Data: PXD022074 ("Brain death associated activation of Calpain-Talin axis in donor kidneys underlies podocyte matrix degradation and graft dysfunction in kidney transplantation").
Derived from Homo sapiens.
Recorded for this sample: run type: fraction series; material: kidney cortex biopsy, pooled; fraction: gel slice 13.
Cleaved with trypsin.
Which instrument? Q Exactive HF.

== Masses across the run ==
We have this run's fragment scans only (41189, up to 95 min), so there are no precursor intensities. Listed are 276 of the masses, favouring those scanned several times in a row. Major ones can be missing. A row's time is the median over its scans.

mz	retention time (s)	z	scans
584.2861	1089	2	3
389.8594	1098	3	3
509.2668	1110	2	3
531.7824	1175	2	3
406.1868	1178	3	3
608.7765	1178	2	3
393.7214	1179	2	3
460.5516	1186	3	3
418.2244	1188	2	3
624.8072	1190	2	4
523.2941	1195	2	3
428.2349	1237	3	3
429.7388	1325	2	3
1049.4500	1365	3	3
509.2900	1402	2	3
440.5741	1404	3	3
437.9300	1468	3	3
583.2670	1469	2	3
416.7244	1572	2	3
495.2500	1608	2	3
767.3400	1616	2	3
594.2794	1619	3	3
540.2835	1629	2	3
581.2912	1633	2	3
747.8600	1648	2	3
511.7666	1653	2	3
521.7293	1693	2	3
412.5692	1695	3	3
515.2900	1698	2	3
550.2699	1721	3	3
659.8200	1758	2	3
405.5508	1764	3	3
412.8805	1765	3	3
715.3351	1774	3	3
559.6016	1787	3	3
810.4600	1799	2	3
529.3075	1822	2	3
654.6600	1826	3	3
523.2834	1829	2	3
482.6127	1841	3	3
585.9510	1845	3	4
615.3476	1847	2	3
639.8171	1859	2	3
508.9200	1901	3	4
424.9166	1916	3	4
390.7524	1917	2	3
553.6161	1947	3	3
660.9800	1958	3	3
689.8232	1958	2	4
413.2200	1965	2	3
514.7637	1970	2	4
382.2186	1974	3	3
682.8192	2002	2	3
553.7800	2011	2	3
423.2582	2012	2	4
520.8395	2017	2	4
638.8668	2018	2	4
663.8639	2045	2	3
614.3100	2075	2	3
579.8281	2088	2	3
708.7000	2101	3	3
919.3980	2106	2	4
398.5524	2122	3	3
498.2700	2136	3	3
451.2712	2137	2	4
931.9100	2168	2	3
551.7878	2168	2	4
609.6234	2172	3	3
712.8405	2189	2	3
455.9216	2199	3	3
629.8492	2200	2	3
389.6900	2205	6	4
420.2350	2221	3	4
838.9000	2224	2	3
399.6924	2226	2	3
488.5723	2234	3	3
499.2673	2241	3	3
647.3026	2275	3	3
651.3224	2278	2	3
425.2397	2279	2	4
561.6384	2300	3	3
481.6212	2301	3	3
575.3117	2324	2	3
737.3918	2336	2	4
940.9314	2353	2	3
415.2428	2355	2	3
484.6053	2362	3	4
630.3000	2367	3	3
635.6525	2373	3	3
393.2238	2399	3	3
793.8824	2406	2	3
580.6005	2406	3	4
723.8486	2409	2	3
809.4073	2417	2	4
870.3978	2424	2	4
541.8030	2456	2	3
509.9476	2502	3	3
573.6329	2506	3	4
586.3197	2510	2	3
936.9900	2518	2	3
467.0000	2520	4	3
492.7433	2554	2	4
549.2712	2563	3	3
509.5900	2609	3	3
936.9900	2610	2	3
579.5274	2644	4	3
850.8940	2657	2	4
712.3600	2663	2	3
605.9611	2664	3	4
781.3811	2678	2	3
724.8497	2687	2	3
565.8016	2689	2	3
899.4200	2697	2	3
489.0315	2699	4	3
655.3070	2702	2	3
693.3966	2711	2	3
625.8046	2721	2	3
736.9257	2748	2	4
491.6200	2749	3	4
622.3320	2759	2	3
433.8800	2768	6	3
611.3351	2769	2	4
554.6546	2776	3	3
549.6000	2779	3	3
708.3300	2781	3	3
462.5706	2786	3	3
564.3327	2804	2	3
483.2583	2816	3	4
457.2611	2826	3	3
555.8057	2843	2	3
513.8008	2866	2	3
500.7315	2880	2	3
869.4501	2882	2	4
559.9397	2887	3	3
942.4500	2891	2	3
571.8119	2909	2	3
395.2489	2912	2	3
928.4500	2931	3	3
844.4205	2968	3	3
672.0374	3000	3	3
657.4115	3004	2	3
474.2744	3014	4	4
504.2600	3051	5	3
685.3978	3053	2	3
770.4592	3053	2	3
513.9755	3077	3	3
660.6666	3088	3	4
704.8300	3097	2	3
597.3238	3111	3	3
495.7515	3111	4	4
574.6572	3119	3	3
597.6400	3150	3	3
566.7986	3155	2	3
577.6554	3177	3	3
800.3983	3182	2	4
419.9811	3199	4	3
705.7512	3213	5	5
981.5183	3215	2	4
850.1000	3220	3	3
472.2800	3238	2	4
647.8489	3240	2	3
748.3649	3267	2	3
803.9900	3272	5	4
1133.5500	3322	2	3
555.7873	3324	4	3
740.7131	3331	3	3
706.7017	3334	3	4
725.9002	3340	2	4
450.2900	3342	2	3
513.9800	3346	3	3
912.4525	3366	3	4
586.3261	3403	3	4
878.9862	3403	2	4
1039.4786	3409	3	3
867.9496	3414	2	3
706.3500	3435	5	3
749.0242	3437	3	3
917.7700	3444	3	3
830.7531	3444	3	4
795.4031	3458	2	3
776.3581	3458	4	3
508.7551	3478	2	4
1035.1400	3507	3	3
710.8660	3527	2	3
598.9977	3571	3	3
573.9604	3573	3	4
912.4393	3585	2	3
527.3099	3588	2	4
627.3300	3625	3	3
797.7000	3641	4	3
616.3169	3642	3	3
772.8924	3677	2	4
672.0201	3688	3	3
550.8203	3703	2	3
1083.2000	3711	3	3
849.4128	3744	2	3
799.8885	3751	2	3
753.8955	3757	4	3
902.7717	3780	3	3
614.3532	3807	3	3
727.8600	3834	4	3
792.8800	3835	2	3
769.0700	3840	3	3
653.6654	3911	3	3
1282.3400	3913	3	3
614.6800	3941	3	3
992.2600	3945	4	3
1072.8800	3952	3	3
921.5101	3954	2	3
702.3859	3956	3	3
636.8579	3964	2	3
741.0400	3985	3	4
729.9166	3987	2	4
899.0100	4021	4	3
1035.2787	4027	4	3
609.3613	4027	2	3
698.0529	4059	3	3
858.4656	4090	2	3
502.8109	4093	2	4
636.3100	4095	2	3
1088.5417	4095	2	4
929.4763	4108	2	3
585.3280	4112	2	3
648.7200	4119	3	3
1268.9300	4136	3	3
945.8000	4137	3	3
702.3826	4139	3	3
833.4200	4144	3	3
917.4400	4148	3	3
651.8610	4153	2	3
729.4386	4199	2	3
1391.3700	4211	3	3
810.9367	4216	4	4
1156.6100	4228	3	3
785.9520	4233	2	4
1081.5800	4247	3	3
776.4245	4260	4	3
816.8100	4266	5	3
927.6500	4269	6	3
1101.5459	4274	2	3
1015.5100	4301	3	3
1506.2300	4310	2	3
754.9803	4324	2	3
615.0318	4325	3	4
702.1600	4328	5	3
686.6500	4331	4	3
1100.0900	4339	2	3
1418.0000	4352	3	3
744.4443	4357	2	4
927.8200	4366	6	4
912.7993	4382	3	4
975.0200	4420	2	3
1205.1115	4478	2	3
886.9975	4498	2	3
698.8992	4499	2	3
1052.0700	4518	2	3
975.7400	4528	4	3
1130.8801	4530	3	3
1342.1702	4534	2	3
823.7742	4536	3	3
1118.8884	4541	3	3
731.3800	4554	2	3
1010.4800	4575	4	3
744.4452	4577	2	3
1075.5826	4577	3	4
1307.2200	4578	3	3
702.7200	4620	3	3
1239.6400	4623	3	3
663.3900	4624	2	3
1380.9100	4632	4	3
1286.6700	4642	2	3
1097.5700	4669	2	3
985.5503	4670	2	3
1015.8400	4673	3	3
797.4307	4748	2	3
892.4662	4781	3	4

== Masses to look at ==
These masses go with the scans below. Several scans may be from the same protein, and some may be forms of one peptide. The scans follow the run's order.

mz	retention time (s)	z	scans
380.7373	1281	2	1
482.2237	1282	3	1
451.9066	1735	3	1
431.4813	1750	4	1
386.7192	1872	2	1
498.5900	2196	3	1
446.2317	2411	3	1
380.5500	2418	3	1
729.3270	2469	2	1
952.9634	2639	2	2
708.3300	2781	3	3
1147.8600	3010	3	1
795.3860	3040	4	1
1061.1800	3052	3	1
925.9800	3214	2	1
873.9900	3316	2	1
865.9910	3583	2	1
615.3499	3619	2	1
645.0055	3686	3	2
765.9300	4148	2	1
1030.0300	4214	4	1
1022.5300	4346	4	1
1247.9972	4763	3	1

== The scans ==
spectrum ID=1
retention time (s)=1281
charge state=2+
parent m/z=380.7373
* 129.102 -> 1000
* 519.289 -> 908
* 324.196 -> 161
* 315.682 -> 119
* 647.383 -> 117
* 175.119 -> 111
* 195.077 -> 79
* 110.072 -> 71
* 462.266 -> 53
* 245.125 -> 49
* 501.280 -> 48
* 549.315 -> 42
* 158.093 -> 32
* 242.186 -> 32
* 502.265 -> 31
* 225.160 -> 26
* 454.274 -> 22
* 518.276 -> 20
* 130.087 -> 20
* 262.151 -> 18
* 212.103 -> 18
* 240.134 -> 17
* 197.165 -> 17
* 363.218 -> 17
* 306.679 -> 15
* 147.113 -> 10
Peptide call: LKGSLSR [confident]
From: NADH dehydrogenase [ubiquinone] flavoprotein 1, mitochondrial (NDUFV1, P49821)
Peak identities: 519.289 -> y(5), 324.196 -> y(6)^2+, 315.682 -> y(6)-17^2+, 647.383 -> y(6), 175.119 -> y(1), 462.266 -> y(4), 245.125 -> y(2)-17, 501.280 -> y(5)-18, 158.093 -> y(1)-17, 242.186 -> b(2), 502.265 -> y(5)-17, 225.160 -> b(2)-17, 262.151 -> y(2)

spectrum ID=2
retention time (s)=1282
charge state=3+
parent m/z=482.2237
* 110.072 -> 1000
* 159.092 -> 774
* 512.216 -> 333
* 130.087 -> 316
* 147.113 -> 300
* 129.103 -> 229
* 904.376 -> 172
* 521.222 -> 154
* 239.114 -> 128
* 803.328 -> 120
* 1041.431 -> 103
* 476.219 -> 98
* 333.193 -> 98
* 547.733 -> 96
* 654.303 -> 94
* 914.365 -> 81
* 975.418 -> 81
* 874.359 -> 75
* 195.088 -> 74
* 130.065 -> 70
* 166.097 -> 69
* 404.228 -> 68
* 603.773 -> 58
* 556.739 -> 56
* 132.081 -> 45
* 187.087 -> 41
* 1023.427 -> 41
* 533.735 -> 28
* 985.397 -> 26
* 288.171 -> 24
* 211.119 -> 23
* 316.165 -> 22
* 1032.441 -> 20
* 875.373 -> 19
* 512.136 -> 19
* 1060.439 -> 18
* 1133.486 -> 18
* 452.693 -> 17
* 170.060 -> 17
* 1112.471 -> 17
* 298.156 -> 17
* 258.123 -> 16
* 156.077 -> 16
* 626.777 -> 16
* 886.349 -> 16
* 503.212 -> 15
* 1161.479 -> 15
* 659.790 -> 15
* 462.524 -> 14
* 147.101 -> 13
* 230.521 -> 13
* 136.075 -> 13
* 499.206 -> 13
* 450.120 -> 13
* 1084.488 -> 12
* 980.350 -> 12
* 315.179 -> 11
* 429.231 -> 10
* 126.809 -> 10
Peptide call: HTGGGRESGSDAWK [probable]
From: Alpha-aminoadipic semialdehyde dehydrogenase (ALDH7A1, P49419)
Peak identities: 110.072 -> imm. H, 159.092 -> imm. W, 512.216 -> b(11)-18^2+, 130.087 -> y(1)-17, 147.113 -> y(1), 129.103 -> y(1)-18, 521.222 -> b(11)^2+, 239.114 -> b(2), 1041.431 -> b(11), 476.219 -> prec-18^3+, 333.193 -> y(2), 547.733 -> b(12)-18^2+, 654.303 -> y(13)^2+, 404.228 -> y(3), 603.773 -> y(12)^2+, 556.739 -> b(12)^2+, 1023.427 -> b(11)-18, 211.119 -> a(2), 316.165 -> y(2)-17, 1112.471 -> b(12), 258.123 -> internal AW, 315.179 -> y(2)-18

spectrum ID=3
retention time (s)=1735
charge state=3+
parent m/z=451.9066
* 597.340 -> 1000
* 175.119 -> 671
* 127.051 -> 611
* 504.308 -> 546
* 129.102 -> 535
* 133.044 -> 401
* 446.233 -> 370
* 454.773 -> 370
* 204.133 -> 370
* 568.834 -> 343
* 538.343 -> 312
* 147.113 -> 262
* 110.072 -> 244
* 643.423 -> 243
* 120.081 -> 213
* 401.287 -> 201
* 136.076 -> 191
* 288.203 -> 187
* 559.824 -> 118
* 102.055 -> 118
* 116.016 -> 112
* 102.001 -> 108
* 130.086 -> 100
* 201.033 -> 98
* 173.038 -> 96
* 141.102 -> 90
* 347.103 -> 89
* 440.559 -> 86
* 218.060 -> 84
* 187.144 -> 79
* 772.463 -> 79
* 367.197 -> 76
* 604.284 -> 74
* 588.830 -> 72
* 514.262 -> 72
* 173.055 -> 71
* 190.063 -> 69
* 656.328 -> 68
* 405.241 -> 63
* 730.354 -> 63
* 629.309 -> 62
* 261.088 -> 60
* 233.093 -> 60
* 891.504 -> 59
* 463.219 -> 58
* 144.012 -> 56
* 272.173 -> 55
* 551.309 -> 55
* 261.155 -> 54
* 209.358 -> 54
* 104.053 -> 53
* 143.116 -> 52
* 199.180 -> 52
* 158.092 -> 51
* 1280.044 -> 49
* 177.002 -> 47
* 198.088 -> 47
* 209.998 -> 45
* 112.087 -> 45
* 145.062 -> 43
Peptide call: C(cam)GEVVRDHIIR [confident]
From: Filamin-binding LIM protein 1 (FBLIM1, Q8WUP2)
Peak identities: 597.340 -> y(10)^2+, 175.119 -> y(1), 504.308 -> y(8)^2+, 133.044 -> a(1), 446.233 -> prec-17^3+, 454.773 -> y(7)^2+, 568.834 -> y(9)^2+, 538.343 -> y(4), 110.072 -> imm. H, 401.287 -> y(3), 288.203 -> y(2), 559.824 -> y(9)-18^2+, 102.055 -> imm. E, 347.103 -> b(3), 218.060 -> b(2), 588.830 -> y(10)-17^2+, 190.063 -> a(2), 405.241 -> y(6)^2+, 158.092 -> y(1)-17, 112.087 -> imm. R-17

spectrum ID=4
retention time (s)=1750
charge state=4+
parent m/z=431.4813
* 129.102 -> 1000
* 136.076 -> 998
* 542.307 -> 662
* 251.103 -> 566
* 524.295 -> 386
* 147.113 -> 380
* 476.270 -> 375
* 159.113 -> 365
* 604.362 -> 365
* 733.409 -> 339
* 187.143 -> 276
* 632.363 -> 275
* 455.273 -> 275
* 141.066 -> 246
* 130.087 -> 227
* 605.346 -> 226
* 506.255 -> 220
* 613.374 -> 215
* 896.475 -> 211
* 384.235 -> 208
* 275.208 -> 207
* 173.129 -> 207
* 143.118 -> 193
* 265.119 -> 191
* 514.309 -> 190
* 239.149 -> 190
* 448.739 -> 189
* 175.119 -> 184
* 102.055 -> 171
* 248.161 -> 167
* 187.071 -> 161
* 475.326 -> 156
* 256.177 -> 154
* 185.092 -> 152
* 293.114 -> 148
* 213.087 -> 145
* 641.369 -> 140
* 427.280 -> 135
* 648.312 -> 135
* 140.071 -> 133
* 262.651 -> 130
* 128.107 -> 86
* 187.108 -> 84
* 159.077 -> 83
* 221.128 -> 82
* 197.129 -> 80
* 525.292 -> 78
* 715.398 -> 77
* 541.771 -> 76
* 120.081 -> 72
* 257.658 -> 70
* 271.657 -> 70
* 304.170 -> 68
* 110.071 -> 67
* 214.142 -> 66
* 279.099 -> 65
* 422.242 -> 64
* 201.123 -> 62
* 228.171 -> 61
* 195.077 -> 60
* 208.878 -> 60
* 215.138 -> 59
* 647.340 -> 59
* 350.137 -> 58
Peptide call: VRQASVADYEETVKK [confident]
From: Alpha-aminoadipic semialdehyde dehydrogenase (ALDH7A1, P49419)
Peak identities: 129.102 -> y(1)-18, 136.076 -> imm. Y, 542.307 -> b(5), 251.103 -> internal DY-28, 524.295 -> b(5)-18, 147.113 -> y(1), 159.113 -> y(4)^3+, 604.362 -> y(5), 733.409 -> y(6), 455.273 -> b(4), 141.066 -> internal AS-18, 130.087 -> y(1)-17, 506.255 -> y(8)^2+, 896.475 -> y(7), 384.235 -> b(3), 275.208 -> y(2), 173.129 -> internal TV-28, 265.119 -> internal YE-28, 514.309 -> a(5), 239.149 -> b(2)-17, 448.739 -> y(7)^2+, 102.055 -> imm. E, 187.071 -> internal AD, 475.326 -> y(4), 256.177 -> b(2), 293.114 -> internal YE, 641.369 -> b(6), 427.280 -> a(4), 262.651 -> b(5)-18^2+, 187.108 -> internal SV, 159.077 -> internal AS, 715.398 -> y(6)-18, 541.771 -> y(9)^2+, 120.081 -> b(2)-17^2+, 271.657 -> b(5)^2+, 279.099 -> internal DY, 201.123 -> internal TV, 228.171 -> internal VK, 350.137 -> internal ADY

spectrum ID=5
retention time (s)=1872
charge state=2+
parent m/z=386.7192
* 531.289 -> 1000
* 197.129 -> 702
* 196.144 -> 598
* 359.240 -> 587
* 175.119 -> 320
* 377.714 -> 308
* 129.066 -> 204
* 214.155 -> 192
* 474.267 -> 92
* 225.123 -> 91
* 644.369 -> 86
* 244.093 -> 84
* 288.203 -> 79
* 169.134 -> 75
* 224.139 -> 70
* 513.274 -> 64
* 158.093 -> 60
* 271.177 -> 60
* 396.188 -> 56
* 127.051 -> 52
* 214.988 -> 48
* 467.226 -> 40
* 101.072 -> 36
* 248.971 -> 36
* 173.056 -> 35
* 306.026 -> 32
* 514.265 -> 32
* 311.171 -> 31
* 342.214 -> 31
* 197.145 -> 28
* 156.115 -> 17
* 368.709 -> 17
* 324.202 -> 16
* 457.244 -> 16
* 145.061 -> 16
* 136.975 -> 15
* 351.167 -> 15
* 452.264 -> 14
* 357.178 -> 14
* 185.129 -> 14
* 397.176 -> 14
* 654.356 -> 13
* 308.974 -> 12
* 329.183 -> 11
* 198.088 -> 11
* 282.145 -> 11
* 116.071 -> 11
Peptide call: QIGDALR [confident]
From: Alpha-aminoadipic semialdehyde dehydrogenase (ALDH7A1, P49419) (or a close relative)
Peak identities: 531.289 -> y(5), 359.240 -> y(3), 175.119 -> y(1), 377.714 -> prec-18^2+, 214.155 -> a(2), 474.267 -> y(4), 225.123 -> b(2)-17, 644.369 -> y(6), 244.093 -> internal GDA, 288.203 -> y(2), 224.139 -> b(2)-18, 513.274 -> y(5)-18, 158.093 -> y(1)-17, 271.177 -> a(3), 396.188 -> b(4)-18, 467.226 -> b(5)-18, 101.072 -> a(1), 173.056 -> internal GD, 514.265 -> y(5)-17, 342.214 -> y(3)-17, 457.244 -> y(4)-17, 145.061 -> internal GD-28, 357.178 -> internal IGDA, 185.129 -> internal AL, 397.176 -> b(4)-17, 282.145 -> b(3)-17

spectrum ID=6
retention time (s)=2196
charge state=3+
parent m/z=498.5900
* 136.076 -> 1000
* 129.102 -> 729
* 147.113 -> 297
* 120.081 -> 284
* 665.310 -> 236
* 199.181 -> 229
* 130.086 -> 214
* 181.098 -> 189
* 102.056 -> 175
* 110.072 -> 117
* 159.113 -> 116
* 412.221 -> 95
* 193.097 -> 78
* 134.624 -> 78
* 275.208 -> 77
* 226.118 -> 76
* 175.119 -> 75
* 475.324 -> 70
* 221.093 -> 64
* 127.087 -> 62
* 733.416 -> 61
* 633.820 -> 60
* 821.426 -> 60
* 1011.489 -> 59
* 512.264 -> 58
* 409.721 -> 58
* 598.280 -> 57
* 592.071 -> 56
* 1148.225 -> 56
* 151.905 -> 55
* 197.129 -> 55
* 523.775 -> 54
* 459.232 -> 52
Compared with scan 4, this peptide measures about 229.15 Da lighter. Shared peaks include scan 4's y(1), y(2), y(4) and y(6). Shifted by that mass: that scan's b(4) to 226.118 (b(2) here), b(6) to 412.221 (b(4) here).
Peptide call: (+26)-QASVADYEETVKK [probable]
From: Alpha-aminoadipic semialdehyde dehydrogenase (ALDH7A1, P49419)
Peak identities: 136.076 -> imm. Y, 129.102 -> y(1)-18, 147.113 -> y(1), 665.310 -> b(12)-18^2+, 130.086 -> y(1)-17, 102.056 -> imm. E, 412.221 -> b(4), 275.208 -> y(2), 226.118 -> b(2), 475.324 -> y(4), 127.087 -> a(1), 733.416 -> y(6), 1011.489 -> y(8), 598.280 -> b(6)

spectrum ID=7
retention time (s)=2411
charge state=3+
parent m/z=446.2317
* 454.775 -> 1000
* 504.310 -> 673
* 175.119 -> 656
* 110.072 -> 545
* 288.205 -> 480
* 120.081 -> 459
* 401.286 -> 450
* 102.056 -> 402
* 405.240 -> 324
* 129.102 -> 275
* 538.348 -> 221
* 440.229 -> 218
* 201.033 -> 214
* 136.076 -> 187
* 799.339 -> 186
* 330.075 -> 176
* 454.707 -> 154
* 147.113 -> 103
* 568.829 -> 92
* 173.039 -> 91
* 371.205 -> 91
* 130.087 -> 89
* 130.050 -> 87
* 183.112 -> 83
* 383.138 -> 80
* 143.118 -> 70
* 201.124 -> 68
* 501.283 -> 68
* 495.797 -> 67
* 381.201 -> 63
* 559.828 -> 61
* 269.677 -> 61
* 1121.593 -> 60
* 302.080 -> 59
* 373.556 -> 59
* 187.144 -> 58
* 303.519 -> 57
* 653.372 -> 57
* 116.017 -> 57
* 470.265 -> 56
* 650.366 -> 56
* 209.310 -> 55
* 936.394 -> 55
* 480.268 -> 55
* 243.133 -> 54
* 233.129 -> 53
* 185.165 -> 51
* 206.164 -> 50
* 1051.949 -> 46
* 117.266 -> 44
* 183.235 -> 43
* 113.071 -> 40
Compared with scan 3, the neutral mass is about 17.02 Da lighter. The peaks in common include that scan's y(1), y(2), y(3), y(4), y(6)^2+, y(7)^2+, y(8)^2+ and y(9)^2+. Shifted by that mass: scan 3's b(2) to 201.033, b(3) to 330.075.
Peptide call: C(pyrocam)GEVVRDHIIR [likely]
From: Filamin-binding LIM protein 1 (FBLIM1, Q8WUP2), if the peptide is right
Peak identities: 454.775 -> y(7)^2+, 504.310 -> y(8)^2+, 175.119 -> y(1), 110.072 -> imm. H, 288.205 -> y(2), 401.286 -> y(3), 102.056 -> imm. E, 405.240 -> y(6)^2+, 538.348 -> y(4), 440.229 -> prec-18^3+, 201.033 -> b(2), 799.339 -> b(7), 330.075 -> b(3), 568.829 -> y(9)^2+, 173.039 -> a(2), 371.205 -> internal VRD, 495.797 -> y(8)-17^2+, 559.828 -> y(9)-18^2+, 269.677 -> y(4)^2+, 302.080 -> a(3), 653.372 -> y(5), 116.017 -> a(1), 936.394 -> b(8)

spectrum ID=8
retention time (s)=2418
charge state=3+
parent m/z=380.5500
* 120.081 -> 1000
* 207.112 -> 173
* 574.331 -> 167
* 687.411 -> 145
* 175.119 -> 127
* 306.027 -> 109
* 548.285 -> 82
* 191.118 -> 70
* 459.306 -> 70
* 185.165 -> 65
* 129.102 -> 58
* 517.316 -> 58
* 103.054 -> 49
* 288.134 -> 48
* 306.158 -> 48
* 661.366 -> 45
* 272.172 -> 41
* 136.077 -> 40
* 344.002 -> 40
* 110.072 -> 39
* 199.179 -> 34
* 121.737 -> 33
Peptide call: unidentified

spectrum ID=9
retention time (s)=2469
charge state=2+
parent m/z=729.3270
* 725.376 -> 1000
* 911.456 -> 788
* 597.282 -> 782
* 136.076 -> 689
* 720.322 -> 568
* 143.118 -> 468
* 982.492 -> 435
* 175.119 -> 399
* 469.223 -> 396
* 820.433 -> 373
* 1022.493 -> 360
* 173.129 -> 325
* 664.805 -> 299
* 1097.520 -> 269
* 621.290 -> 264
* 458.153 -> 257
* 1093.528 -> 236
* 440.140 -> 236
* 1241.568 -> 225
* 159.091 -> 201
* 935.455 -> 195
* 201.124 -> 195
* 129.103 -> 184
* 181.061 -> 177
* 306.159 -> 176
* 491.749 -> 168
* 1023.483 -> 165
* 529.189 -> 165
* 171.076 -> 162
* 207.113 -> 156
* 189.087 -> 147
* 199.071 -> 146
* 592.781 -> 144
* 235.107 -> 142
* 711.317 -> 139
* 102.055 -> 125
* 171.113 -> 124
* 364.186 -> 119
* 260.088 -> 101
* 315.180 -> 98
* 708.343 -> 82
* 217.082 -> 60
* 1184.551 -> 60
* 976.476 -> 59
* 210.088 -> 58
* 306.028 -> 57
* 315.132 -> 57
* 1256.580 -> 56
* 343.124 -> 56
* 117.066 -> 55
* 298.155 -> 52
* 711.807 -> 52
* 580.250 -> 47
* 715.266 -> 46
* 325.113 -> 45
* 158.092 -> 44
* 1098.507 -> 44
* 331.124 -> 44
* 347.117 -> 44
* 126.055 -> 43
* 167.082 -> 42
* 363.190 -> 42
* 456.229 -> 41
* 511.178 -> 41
Peptide call: ESGSDAWKQYMR [confident]
From: Alpha-aminoadipic semialdehyde dehydrogenase (ALDH7A1, P49419)
Peak identities: 725.376 -> y(5), 911.456 -> y(6), 597.282 -> y(4), 136.076 -> imm. Y, 720.322 -> prec-18^2+, 982.492 -> y(7), 175.119 -> y(1), 469.223 -> y(3), 664.805 -> y(11)^2+, 1097.520 -> y(8), 621.290 -> y(10)^2+, 458.153 -> b(5)-18, 1241.568 -> y(10), 159.091 -> imm. W, 306.159 -> y(2), 491.749 -> y(7)^2+, 529.189 -> b(6)-18, 189.087 -> a(2), 199.071 -> b(2)-18, 592.781 -> y(9)^2+, 102.055 -> a(1), 260.088 -> internal GSD, 315.180 -> internal WK, 708.343 -> y(5)-17, 217.082 -> b(2), 1184.551 -> y(9), 343.124 -> b(4)-18, 580.250 -> y(4)-17, 715.266 -> b(7)-18, 158.092 -> y(1)-17, 331.124 -> internal GSDA, 347.117 -> internal SGSD, 456.229 -> y(6)^2+

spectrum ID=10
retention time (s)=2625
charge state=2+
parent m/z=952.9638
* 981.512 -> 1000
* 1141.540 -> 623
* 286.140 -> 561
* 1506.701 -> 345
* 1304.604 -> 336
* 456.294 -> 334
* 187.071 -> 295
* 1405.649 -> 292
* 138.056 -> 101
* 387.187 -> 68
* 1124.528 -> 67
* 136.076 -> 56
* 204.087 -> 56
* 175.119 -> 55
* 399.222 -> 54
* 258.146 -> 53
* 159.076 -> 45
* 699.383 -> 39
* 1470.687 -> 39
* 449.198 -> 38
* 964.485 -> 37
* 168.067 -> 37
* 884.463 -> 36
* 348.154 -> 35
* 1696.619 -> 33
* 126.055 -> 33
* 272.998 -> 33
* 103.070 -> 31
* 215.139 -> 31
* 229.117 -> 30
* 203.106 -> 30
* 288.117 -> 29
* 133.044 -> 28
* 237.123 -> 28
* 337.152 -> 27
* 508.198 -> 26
Peptide call: GEVITTYC(cam)PANNEPIAR [confident]
From: Alpha-aminoadipic semialdehyde dehydrogenase (ALDH7A1, P49419)
Peak identities: 981.512 -> y(9), 1141.540 -> y(10), 286.140 -> b(3), 1506.701 -> y(13), 1304.604 -> y(11), 456.294 -> y(4), 187.071 -> b(2), 1405.649 -> y(12), 1124.528 -> y(10)-17, 136.076 -> imm. Y, 175.119 -> y(1), 399.222 -> b(4), 258.146 -> a(3), 159.076 -> a(2), 699.383 -> y(6), 964.485 -> y(9)-17, 884.463 -> y(8), 215.139 -> internal IT, 229.117 -> internal EV, 133.044 -> imm. C(cam)

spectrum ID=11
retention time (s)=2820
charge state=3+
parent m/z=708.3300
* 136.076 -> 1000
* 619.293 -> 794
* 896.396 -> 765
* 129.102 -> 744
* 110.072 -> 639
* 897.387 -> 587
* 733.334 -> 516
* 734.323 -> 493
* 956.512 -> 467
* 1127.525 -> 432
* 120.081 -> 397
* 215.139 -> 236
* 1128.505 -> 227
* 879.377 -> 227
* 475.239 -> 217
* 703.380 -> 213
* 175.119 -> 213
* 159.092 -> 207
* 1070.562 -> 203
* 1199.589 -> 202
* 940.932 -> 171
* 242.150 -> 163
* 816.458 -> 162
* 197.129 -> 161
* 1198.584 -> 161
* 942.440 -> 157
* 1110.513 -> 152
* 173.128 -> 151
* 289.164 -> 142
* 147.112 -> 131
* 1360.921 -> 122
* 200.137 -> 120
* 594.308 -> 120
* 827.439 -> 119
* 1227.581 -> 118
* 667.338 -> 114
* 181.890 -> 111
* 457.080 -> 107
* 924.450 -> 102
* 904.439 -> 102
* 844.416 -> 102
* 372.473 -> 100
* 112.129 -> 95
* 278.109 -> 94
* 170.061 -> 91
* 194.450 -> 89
Peptide call: ELGLREEN(deam)EGVYNGSWGGR [probable]
From: Alpha-aminoadipic semialdehyde dehydrogenase (ALDH7A1, P49419)
Peak identities: 136.076 -> imm. Y, 619.293 -> y(6), 896.396 -> y(8), 733.334 -> y(7), 215.139 -> a(2), 1128.505 -> b(10), 879.377 -> y(8)-17, 475.239 -> y(4), 175.119 -> y(1), 159.092 -> imm. W, 1199.589 -> a(11), 940.932 -> y(17)^2+, 942.440 -> b(8), 1110.513 -> b(10)-18, 289.164 -> y(3), 1227.581 -> b(11), 924.450 -> b(8)-18

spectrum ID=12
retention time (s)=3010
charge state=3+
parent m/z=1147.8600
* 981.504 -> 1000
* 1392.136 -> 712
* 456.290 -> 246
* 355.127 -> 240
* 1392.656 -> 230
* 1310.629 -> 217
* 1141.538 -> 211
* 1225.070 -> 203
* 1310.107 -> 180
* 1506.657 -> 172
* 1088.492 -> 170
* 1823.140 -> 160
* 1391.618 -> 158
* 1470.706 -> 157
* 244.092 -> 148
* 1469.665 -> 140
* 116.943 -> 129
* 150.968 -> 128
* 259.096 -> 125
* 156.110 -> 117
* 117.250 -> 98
Peptide call: EENEGVYNGSWGGRGEVITTYC(cam)PANNEPIAR via the M+2 peak [unlikely] or EENEGVYN(deam)GSWGGRGEVITTYC(cam)PANNEPIAR via the M+1 peak [unlikely]
From: Alpha-aminoadipic semialdehyde dehydrogenase (ALDH7A1, P49419), if the peptide is right
Peak identities, assuming the first: 981.504 -> y(9), 456.290 -> y(4), 355.127 -> b(3)-18, 1141.538 -> y(10), 1310.107 -> y(24)^2+, 1391.618 -> y(25)^2+, 244.092 -> internal EN, 1469.665 -> y(27)^2+, 259.096 -> b(2)

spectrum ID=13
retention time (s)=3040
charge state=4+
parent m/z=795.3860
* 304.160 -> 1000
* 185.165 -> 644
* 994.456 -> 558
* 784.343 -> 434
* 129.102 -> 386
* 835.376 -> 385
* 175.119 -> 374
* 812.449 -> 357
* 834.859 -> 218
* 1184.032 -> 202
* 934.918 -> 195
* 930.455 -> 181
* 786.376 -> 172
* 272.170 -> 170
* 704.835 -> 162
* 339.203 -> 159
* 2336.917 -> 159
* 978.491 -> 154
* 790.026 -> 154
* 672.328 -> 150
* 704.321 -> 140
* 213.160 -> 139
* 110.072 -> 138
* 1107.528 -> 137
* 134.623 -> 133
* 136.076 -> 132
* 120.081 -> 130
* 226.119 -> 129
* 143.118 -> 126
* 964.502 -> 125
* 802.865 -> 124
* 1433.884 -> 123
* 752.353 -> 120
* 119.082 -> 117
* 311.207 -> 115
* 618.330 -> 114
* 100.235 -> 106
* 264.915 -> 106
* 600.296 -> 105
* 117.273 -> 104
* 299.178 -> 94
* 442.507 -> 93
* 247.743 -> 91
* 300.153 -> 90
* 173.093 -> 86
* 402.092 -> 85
Peptide call: VLEDNKLPGAIC(cam)SLTC(cam)GGADIGTAM(ox)AKDER [probable]
From: Alpha-aminoadipic semialdehyde dehydrogenase (ALDH7A1, P49419)
Peak identities: 304.160 -> y(2), 185.165 -> a(2), 994.456 -> y(9), 784.343 -> y(15)^2+, 175.119 -> y(1), 812.449 -> b(7), 834.859 -> y(16)^2+, 1184.032 -> y(23)^2+, 934.918 -> y(18)^2+, 930.455 -> y(9)-64, 339.203 -> internal LPGA, 672.328 -> y(14)-64^2+, 704.321 -> y(14)^2+, 213.160 -> b(2), 1107.528 -> y(10), 226.119 -> internal PGA, 802.865 -> y(16)-64^2+, 618.330 -> y(5), 600.296 -> y(5)-18, 300.153 -> internal ADI, 173.093 -> internal TA

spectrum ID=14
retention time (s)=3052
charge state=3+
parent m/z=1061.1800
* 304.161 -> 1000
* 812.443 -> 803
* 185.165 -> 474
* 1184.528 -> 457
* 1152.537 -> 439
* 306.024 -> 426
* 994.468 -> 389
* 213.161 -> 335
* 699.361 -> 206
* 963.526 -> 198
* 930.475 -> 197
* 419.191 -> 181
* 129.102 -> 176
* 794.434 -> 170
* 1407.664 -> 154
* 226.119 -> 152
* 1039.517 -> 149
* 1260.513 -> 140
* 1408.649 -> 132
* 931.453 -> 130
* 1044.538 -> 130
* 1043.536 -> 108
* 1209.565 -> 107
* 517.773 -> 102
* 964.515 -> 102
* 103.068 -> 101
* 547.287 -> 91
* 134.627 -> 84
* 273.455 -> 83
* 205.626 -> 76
Peptide call: VLEDNKLPGAIC(cam)SLTC(cam)GGADIGTAM(ox)AKDER via the M+3 peak [probable]
From: Alpha-aminoadipic semialdehyde dehydrogenase (ALDH7A1, P49419)
Peak identities: 304.161 -> y(2), 185.165 -> a(2), 994.468 -> y(9), 213.161 -> b(2), 699.361 -> b(6), 930.475 -> y(9)-64, 419.191 -> y(3), 794.434 -> b(7)-18, 1407.664 -> y(14), 226.119 -> internal PGA, 547.287 -> y(4)

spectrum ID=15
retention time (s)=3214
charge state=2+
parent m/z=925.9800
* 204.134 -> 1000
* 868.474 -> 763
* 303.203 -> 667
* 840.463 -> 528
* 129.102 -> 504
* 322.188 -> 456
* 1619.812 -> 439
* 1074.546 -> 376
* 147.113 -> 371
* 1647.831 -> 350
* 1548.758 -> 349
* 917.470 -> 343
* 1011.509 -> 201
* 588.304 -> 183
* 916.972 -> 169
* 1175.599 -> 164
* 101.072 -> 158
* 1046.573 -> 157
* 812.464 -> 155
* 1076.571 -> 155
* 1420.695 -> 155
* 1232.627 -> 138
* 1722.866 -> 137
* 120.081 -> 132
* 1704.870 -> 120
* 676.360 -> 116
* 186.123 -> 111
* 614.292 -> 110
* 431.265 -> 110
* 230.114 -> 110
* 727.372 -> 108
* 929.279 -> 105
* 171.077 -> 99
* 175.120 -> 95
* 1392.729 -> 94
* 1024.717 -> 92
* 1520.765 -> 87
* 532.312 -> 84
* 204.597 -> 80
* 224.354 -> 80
Peptide call: DERVNLLSFTGSTQVGK [confident]
From: Alpha-aminoadipic semialdehyde dehydrogenase (ALDH7A1, P49419)
Peak identities: 204.134 -> y(2), 868.474 -> y(16)^2+, 303.203 -> y(3), 840.463 -> b(7), 129.102 -> y(1)-18, 1074.546 -> b(9), 147.113 -> y(1), 1647.831 -> b(15), 1548.758 -> b(14), 917.470 -> prec-17^2+, 1011.509 -> y(10), 588.304 -> b(10)^2+, 916.972 -> prec-18^2+, 1175.599 -> b(10), 101.072 -> imm. Q, 812.464 -> a(7), 1420.695 -> b(13), 1232.627 -> b(11), 120.081 -> imm. F, 1704.870 -> b(16), 676.360 -> y(7), 186.123 -> y(2)-18, 614.292 -> b(5), 431.265 -> y(4), 230.114 -> internal TQ, 727.372 -> b(6), 1520.765 -> a(14), 532.312 -> y(5)

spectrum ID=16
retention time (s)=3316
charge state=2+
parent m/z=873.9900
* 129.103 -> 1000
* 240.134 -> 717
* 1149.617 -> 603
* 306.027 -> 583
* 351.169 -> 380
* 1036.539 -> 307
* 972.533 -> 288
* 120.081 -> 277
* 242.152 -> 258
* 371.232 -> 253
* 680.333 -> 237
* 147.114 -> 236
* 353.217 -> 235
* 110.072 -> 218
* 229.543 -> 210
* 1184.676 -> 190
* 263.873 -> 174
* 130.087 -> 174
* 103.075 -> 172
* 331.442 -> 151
Peptide call: EKIQVLGSLVSLEM(ox)GK [probable]
From: Alpha-aminoadipic semialdehyde dehydrogenase (ALDH7A1, P49419)
Peak identities: 129.103 -> y(1)-18, 240.134 -> b(2)-18, 1149.617 -> y(11), 351.169 -> y(3), 1036.539 -> y(10), 242.152 -> internal IQ, 371.232 -> b(3), 680.333 -> y(6), 147.114 -> y(1), 353.217 -> b(3)-18, 130.087 -> y(1)-17

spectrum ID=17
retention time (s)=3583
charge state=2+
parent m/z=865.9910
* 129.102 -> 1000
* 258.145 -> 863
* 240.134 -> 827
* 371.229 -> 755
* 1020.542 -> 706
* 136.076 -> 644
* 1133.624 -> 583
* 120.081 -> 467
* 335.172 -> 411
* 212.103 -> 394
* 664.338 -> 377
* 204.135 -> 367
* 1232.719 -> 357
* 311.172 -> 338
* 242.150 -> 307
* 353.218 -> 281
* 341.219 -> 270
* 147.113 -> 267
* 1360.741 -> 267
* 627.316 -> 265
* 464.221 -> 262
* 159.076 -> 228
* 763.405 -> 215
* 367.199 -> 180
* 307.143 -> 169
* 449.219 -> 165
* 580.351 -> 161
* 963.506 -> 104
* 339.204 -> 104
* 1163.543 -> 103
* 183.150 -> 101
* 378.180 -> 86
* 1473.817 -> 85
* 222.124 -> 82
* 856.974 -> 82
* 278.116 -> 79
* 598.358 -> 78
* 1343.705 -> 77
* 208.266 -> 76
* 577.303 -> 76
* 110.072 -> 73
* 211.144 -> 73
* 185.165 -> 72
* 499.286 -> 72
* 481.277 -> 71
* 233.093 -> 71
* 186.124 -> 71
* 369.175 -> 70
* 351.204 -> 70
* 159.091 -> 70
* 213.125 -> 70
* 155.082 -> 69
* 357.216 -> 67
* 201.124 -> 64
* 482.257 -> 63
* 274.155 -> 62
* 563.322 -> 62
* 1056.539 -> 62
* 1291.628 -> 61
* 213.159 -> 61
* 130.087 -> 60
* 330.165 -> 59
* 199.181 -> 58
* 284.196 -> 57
Relative to scan 16, this peptide measures about 16.00 Da lighter. Recurring here: that scan's b(3) and y(1). Shifted by that mass: that scan's y(3) to 335.172, y(6) to 664.338, y(10) to 1020.542, y(11) to 1133.624.
Peptide call: EKIQVLGSLVSLEMGK [confident]
From: Alpha-aminoadipic semialdehyde dehydrogenase (ALDH7A1, P49419)
Peak identities: 129.102 -> y(1)-18, 258.145 -> b(2), 240.134 -> b(2)-18, 371.229 -> b(3), 1020.542 -> y(10), 1133.624 -> y(11), 335.172 -> y(3), 664.338 -> y(6), 204.135 -> y(2), 242.150 -> internal IQ, 353.218 -> b(3)-18, 341.219 -> internal IQV, 147.113 -> y(1), 1360.741 -> y(13), 464.221 -> y(4), 763.405 -> y(7), 580.351 -> b(5)-18, 963.506 -> y(9), 1473.817 -> y(14), 856.974 -> prec-18^2+, 598.358 -> b(5), 1343.705 -> y(13)-17, 577.303 -> y(5), 185.165 -> internal VL-28, 499.286 -> b(4), 481.277 -> b(4)-18, 186.124 -> y(2)-18, 357.216 -> internal VLGS, 201.124 -> internal SL, 482.257 -> y(9)^2+, 213.159 -> internal VL, 130.087 -> y(1)-17, 330.165 -> internal SLE

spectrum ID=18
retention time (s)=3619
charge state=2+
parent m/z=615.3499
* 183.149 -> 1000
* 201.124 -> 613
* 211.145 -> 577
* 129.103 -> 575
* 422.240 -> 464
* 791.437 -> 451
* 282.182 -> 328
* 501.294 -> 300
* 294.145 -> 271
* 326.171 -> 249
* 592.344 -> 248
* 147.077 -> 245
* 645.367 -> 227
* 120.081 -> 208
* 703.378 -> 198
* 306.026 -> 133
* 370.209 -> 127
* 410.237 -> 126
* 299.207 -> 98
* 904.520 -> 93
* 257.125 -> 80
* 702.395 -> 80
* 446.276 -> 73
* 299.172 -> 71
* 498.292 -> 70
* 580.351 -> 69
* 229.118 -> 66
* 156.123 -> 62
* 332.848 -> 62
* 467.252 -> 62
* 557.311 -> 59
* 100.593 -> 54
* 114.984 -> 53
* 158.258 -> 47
Peptide call: DLPLAQGIKFQ [confident]
From: Alpha-aminoadipic semialdehyde dehydrogenase (ALDH7A1, P49419)
Peak identities: 183.149 -> internal LP-28, 201.124 -> a(2), 211.145 -> internal LP, 422.240 -> y(3), 791.437 -> y(7), 282.182 -> internal PLA, 501.294 -> y(9)^2+, 294.145 -> y(2), 326.171 -> b(3), 592.344 -> y(5), 147.077 -> y(1), 120.081 -> imm. F, 703.378 -> y(6)-17, 370.209 -> internal LAQG, 410.237 -> internal PLAQ, 299.207 -> internal GIK, 904.520 -> y(8), 257.125 -> internal AQG, 446.276 -> internal GIKF, 299.172 -> internal QGI, 229.118 -> b(2)

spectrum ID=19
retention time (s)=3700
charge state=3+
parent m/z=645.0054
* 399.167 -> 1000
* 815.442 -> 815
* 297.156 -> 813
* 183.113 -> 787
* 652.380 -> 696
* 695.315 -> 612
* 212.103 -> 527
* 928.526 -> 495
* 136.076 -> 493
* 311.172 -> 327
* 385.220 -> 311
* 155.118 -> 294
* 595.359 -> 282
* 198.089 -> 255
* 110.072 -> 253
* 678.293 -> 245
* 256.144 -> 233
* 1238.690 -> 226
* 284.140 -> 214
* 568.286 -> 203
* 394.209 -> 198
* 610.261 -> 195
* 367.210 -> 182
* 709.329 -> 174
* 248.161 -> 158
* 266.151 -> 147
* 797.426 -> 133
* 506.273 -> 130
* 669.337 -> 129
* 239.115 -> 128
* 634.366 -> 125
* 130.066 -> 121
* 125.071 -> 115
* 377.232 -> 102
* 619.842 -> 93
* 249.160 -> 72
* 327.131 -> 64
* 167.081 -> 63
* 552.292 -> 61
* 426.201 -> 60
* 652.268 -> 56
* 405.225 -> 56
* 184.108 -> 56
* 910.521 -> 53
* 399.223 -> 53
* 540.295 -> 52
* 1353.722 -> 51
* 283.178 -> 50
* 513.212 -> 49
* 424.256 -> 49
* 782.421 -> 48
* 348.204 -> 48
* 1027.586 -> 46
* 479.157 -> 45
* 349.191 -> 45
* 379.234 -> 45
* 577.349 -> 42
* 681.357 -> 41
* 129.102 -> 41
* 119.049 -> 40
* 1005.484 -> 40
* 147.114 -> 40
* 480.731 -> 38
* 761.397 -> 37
Peptide call: (+26)-VGNPWDPNVLYGPLHTK [probable]
From: Alpha-aminoadipic semialdehyde dehydrogenase (ALDH7A1, P49419)
Peak identities: 399.167 -> internal PWD, 815.442 -> y(7), 297.156 -> b(3), 183.113 -> b(2), 652.380 -> y(6), 695.315 -> b(6), 212.103 -> internal NP, 928.526 -> y(8), 136.076 -> imm. Y, 311.172 -> internal PNV, 385.220 -> y(3), 155.118 -> a(2), 595.359 -> y(5), 110.072 -> imm. H, 678.293 -> b(6)-17, 256.144 -> internal PW-28, 1238.690 -> y(11), 284.140 -> internal PW, 394.209 -> b(4), 610.261 -> internal PWDPN, 367.210 -> y(3)-18, 709.329 -> internal PWDPNV, 248.161 -> y(2), 797.426 -> y(7)-18, 239.115 -> internal HT, 634.366 -> y(6)-18, 327.131 -> internal DPN, 426.201 -> internal DPNV, 405.225 -> internal GPLH, 184.108 -> y(3)-18^2+, 910.521 -> y(8)-18, 399.223 -> y(7)-18^2+, 1353.722 -> y(12), 513.212 -> internal NPWD, 424.256 -> internal PNVL, 348.204 -> internal PLH, 1027.586 -> y(9), 577.349 -> y(5)-18, 129.102 -> y(1)-18, 1005.484 -> b(9), 147.114 -> y(1), 761.397 -> y(13)-18^2+

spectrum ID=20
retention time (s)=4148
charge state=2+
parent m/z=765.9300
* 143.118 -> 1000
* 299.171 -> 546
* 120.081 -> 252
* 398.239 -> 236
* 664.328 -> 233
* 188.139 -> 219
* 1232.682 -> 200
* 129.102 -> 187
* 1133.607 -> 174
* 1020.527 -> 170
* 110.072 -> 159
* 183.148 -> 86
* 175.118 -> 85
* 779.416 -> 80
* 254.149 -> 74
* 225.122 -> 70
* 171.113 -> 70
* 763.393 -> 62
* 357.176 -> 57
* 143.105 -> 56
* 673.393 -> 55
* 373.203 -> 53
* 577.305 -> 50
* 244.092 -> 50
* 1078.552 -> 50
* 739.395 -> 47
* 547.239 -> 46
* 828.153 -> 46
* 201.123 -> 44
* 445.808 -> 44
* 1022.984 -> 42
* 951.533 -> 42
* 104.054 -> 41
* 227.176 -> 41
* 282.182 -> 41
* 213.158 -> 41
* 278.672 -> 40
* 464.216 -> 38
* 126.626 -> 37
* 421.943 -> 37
Compared with scan 17, this peptide measures about 200.12 Da lighter. Shared peaks include scan 17's y(4), y(5), y(6), y(7), y(10) and y(11). Moved by the same mass: that scan's b(3) to 171.113 (b(1) here), b(4) to 299.171 (b(2) here), b(5) to 398.239 (b(3) here).
Peptide call: (cam)-IQVLGSLVSLEMGK [probable]
From: Alpha-aminoadipic semialdehyde dehydrogenase (ALDH7A1, P49419)
Peak identities: 143.118 -> a(1), 299.171 -> b(2), 398.239 -> b(3), 664.328 -> y(6), 1232.682 -> y(12), 129.102 -> y(1)-18, 1133.607 -> y(11), 1020.527 -> y(10), 171.113 -> b(1), 763.393 -> y(7), 373.203 -> y(7)-18^2+, 577.305 -> y(5), 201.123 -> internal SL, 104.054 -> imm. M, 213.158 -> internal VL, 464.216 -> y(4)

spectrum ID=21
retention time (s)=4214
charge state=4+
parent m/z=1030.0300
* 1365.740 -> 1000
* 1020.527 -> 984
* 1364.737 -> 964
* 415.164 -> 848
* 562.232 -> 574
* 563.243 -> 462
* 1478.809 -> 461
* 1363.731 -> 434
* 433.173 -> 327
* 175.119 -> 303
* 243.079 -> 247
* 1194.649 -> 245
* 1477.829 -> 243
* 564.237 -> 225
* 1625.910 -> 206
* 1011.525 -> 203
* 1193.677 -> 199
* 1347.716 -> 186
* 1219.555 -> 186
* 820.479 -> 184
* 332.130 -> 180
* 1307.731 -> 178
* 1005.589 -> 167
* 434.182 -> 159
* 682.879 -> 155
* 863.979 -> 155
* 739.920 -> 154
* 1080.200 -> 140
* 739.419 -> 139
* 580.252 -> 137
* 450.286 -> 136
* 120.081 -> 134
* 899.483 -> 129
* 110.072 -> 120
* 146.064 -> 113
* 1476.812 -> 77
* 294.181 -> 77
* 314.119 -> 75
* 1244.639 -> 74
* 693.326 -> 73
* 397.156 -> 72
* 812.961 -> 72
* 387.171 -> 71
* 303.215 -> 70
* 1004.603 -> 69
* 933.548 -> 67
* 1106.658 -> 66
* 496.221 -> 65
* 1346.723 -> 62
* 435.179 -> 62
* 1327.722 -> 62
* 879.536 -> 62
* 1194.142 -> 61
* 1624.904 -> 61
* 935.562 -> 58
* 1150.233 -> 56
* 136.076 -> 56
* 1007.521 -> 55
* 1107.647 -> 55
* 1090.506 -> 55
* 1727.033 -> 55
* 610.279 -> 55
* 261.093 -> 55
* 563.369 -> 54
Peptide call: (ac)-VM(ox)DRPGNYVEPTIVTGLGHDASIAHTETFAPILYVFK [unlikely] or (ac)-VMDRP(ox)GNYVEPTIVTGLGHDASIAHTETFAPILYVFK [unlikely]
From: Alpha-aminoadipic semialdehyde dehydrogenase (ALDH7A1, P49419), if the peptide is right
Peak identities, assuming the first: 1219.555 -> b(10), 1080.200 -> b(30)^3+, 120.081 -> imm. F, 110.072 -> imm. H, 294.181 -> y(2), 1244.639 -> y(23)^2+, 933.548 -> y(8)-17, 496.221 -> b(8)^2+, 1327.722 -> y(11), 879.536 -> y(7), 1194.142 -> y(22)^2+, 1150.233 -> b(32)^3+, 136.076 -> imm. Y, 1090.506 -> b(9), 610.279 -> b(10)^2+

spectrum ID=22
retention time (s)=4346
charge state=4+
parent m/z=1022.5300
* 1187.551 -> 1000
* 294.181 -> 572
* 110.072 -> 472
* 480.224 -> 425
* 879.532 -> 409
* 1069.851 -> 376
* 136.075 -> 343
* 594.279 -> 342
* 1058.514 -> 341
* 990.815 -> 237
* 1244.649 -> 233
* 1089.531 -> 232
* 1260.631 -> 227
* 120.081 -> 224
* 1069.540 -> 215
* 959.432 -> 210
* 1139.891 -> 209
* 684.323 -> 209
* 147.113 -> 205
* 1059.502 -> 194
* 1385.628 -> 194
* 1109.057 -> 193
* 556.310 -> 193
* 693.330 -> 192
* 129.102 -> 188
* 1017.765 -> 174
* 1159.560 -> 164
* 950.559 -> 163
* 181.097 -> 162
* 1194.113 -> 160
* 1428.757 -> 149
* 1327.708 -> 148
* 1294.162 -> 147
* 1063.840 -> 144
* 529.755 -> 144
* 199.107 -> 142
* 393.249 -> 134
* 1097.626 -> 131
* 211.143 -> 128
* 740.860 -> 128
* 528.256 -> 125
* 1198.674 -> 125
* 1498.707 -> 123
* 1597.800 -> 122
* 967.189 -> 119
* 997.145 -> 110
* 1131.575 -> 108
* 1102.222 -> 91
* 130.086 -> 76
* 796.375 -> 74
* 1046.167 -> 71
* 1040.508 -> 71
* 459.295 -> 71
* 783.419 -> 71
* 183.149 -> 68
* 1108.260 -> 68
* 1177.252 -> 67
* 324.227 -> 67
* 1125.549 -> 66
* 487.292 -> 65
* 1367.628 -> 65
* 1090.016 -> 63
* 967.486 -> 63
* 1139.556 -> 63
Peptide call: (fo)-VMDRPGNYVEPTIVTGLGHDASIAHTETFAPILYVFK [unlikely]
From: Alpha-aminoadipic semialdehyde dehydrogenase (ALDH7A1, P49419), if the peptide is right
Peak identities: 294.181 -> y(2), 110.072 -> imm. H, 879.532 -> y(7), 136.075 -> imm. Y, 1244.649 -> y(23)^2+, 120.081 -> imm. F, 684.323 -> b(6), 147.113 -> y(1), 1109.057 -> y(20)^2+, 556.310 -> y(4), 129.102 -> y(1)-18, 950.559 -> y(8), 1194.113 -> y(22)^2+, 1428.757 -> y(12), 1327.708 -> y(11), 1294.162 -> y(24)^2+, 393.249 -> y(3), 1097.626 -> y(9), 1198.674 -> y(10), 130.086 -> y(1)-17, 783.419 -> y(13)^2+, 324.227 -> internal PIL

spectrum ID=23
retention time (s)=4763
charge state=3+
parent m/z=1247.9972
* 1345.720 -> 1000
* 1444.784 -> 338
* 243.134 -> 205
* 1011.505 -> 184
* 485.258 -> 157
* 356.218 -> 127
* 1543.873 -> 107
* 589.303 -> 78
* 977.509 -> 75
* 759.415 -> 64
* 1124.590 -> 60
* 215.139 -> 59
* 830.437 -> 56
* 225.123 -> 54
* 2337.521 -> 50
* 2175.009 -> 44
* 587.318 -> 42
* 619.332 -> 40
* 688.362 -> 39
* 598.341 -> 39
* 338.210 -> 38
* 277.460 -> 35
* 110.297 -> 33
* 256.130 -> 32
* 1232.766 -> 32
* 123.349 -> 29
Peptide call: (ac)-SLLELGGNNAIIAFEDADLSLVVPSALFAAVGTAGQR [possible]
From: Alpha-aminoadipic semialdehyde dehydrogenase (ALDH7A1, P49419), if the peptide is right
Peak identities: 1345.720 -> y(14), 1444.784 -> y(15), 243.134 -> b(2), 1011.505 -> b(10), 485.258 -> b(4), 356.218 -> b(3), 1543.873 -> y(16), 589.303 -> y(6), 977.509 -> y(10), 759.415 -> y(8), 1124.590 -> b(11), 215.139 -> a(2), 830.437 -> y(9), 225.123 -> b(2)-18, 587.318 -> internal PSALFA, 688.362 -> y(7), 598.341 -> b(5), 338.210 -> b(3)-18, 256.130 -> internal PSA

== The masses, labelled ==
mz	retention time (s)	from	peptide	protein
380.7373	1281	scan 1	LKGSLSR	NDUFV1
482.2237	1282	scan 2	HTGGGRESGSDAWK	ALDH7A1
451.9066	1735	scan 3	C(cam)GEVVRDHIIR	FBLIM1
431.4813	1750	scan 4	VRQASVADYEETVKK	ALDH7A1
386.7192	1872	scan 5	QIGDALR	ALDH7A1 (or a close relative)
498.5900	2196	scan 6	(+26)-QASVADYEETVKK	ALDH7A1
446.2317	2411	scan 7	C(pyrocam)GEVVRDHIIR (uncertain)	FBLIM1, if the peptide is right
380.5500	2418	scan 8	unknown	-
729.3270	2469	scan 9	ESGSDAWKQYMR	ALDH7A1
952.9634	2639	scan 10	GEVITTYC(cam)PANNEPIAR	ALDH7A1
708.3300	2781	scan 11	ELGLREEN(deam)EGVYNGSWGGR	ALDH7A1
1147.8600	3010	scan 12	EENEGVYNGSWGGRGEVITTYC(cam)PANNEPIAR via the M+2 peak (only a guess)	ALDH7A1, if the peptide is right
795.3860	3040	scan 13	VLEDNKLPGAIC(cam)SLTC(cam)GGADIGTAM(ox)AKDER	ALDH7A1
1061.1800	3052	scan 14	VLEDNKLPGAIC(cam)SLTC(cam)GGADIGTAM(ox)AKDER via the M+3 peak	ALDH7A1
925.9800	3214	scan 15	DERVNLLSFTGSTQVGK	ALDH7A1
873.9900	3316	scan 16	EKIQVLGSLVSLEM(ox)GK	ALDH7A1
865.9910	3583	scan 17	EKIQVLGSLVSLEMGK	ALDH7A1
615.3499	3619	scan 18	DLPLAQGIKFQ	ALDH7A1
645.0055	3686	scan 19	(+26)-VGNPWDPNVLYGPLHTK	ALDH7A1
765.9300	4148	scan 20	(cam)-IQVLGSLVSLEMGK	ALDH7A1
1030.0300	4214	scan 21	(ac)-VM(ox)DRPGNYVEPTIVTGLGHDASIAHTETFAPILYVFK (only a guess)	ALDH7A1, if the peptide is right
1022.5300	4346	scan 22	(fo)-VMDRPGNYVEPTIVTGLGHDASIAHTETFAPILYVFK (only a guess)	ALDH7A1, if the peptide is right
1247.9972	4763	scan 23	(ac)-SLLELGGNNAIIAFEDADLSLVVPSALFAAVGTAGQR (only a guess)	ALDH7A1, if the peptide is right

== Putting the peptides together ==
- Scans 2, 4, 5, 6, 9, 10, 11, 13, 14, 15, 16, 17, 18, 19 and 20: 13 peptides of Alpha-aminoadipic semialdehyde dehydrogenase (ALDH7A1, P49419). These scans cover residues 44-94, 116-138, 237-280, 359-375, 501-518 and 529-539 of its 539 residues. 1 of the peptides could also come from a close relative. Scans 12, 21, 22 and 23 may belong here too.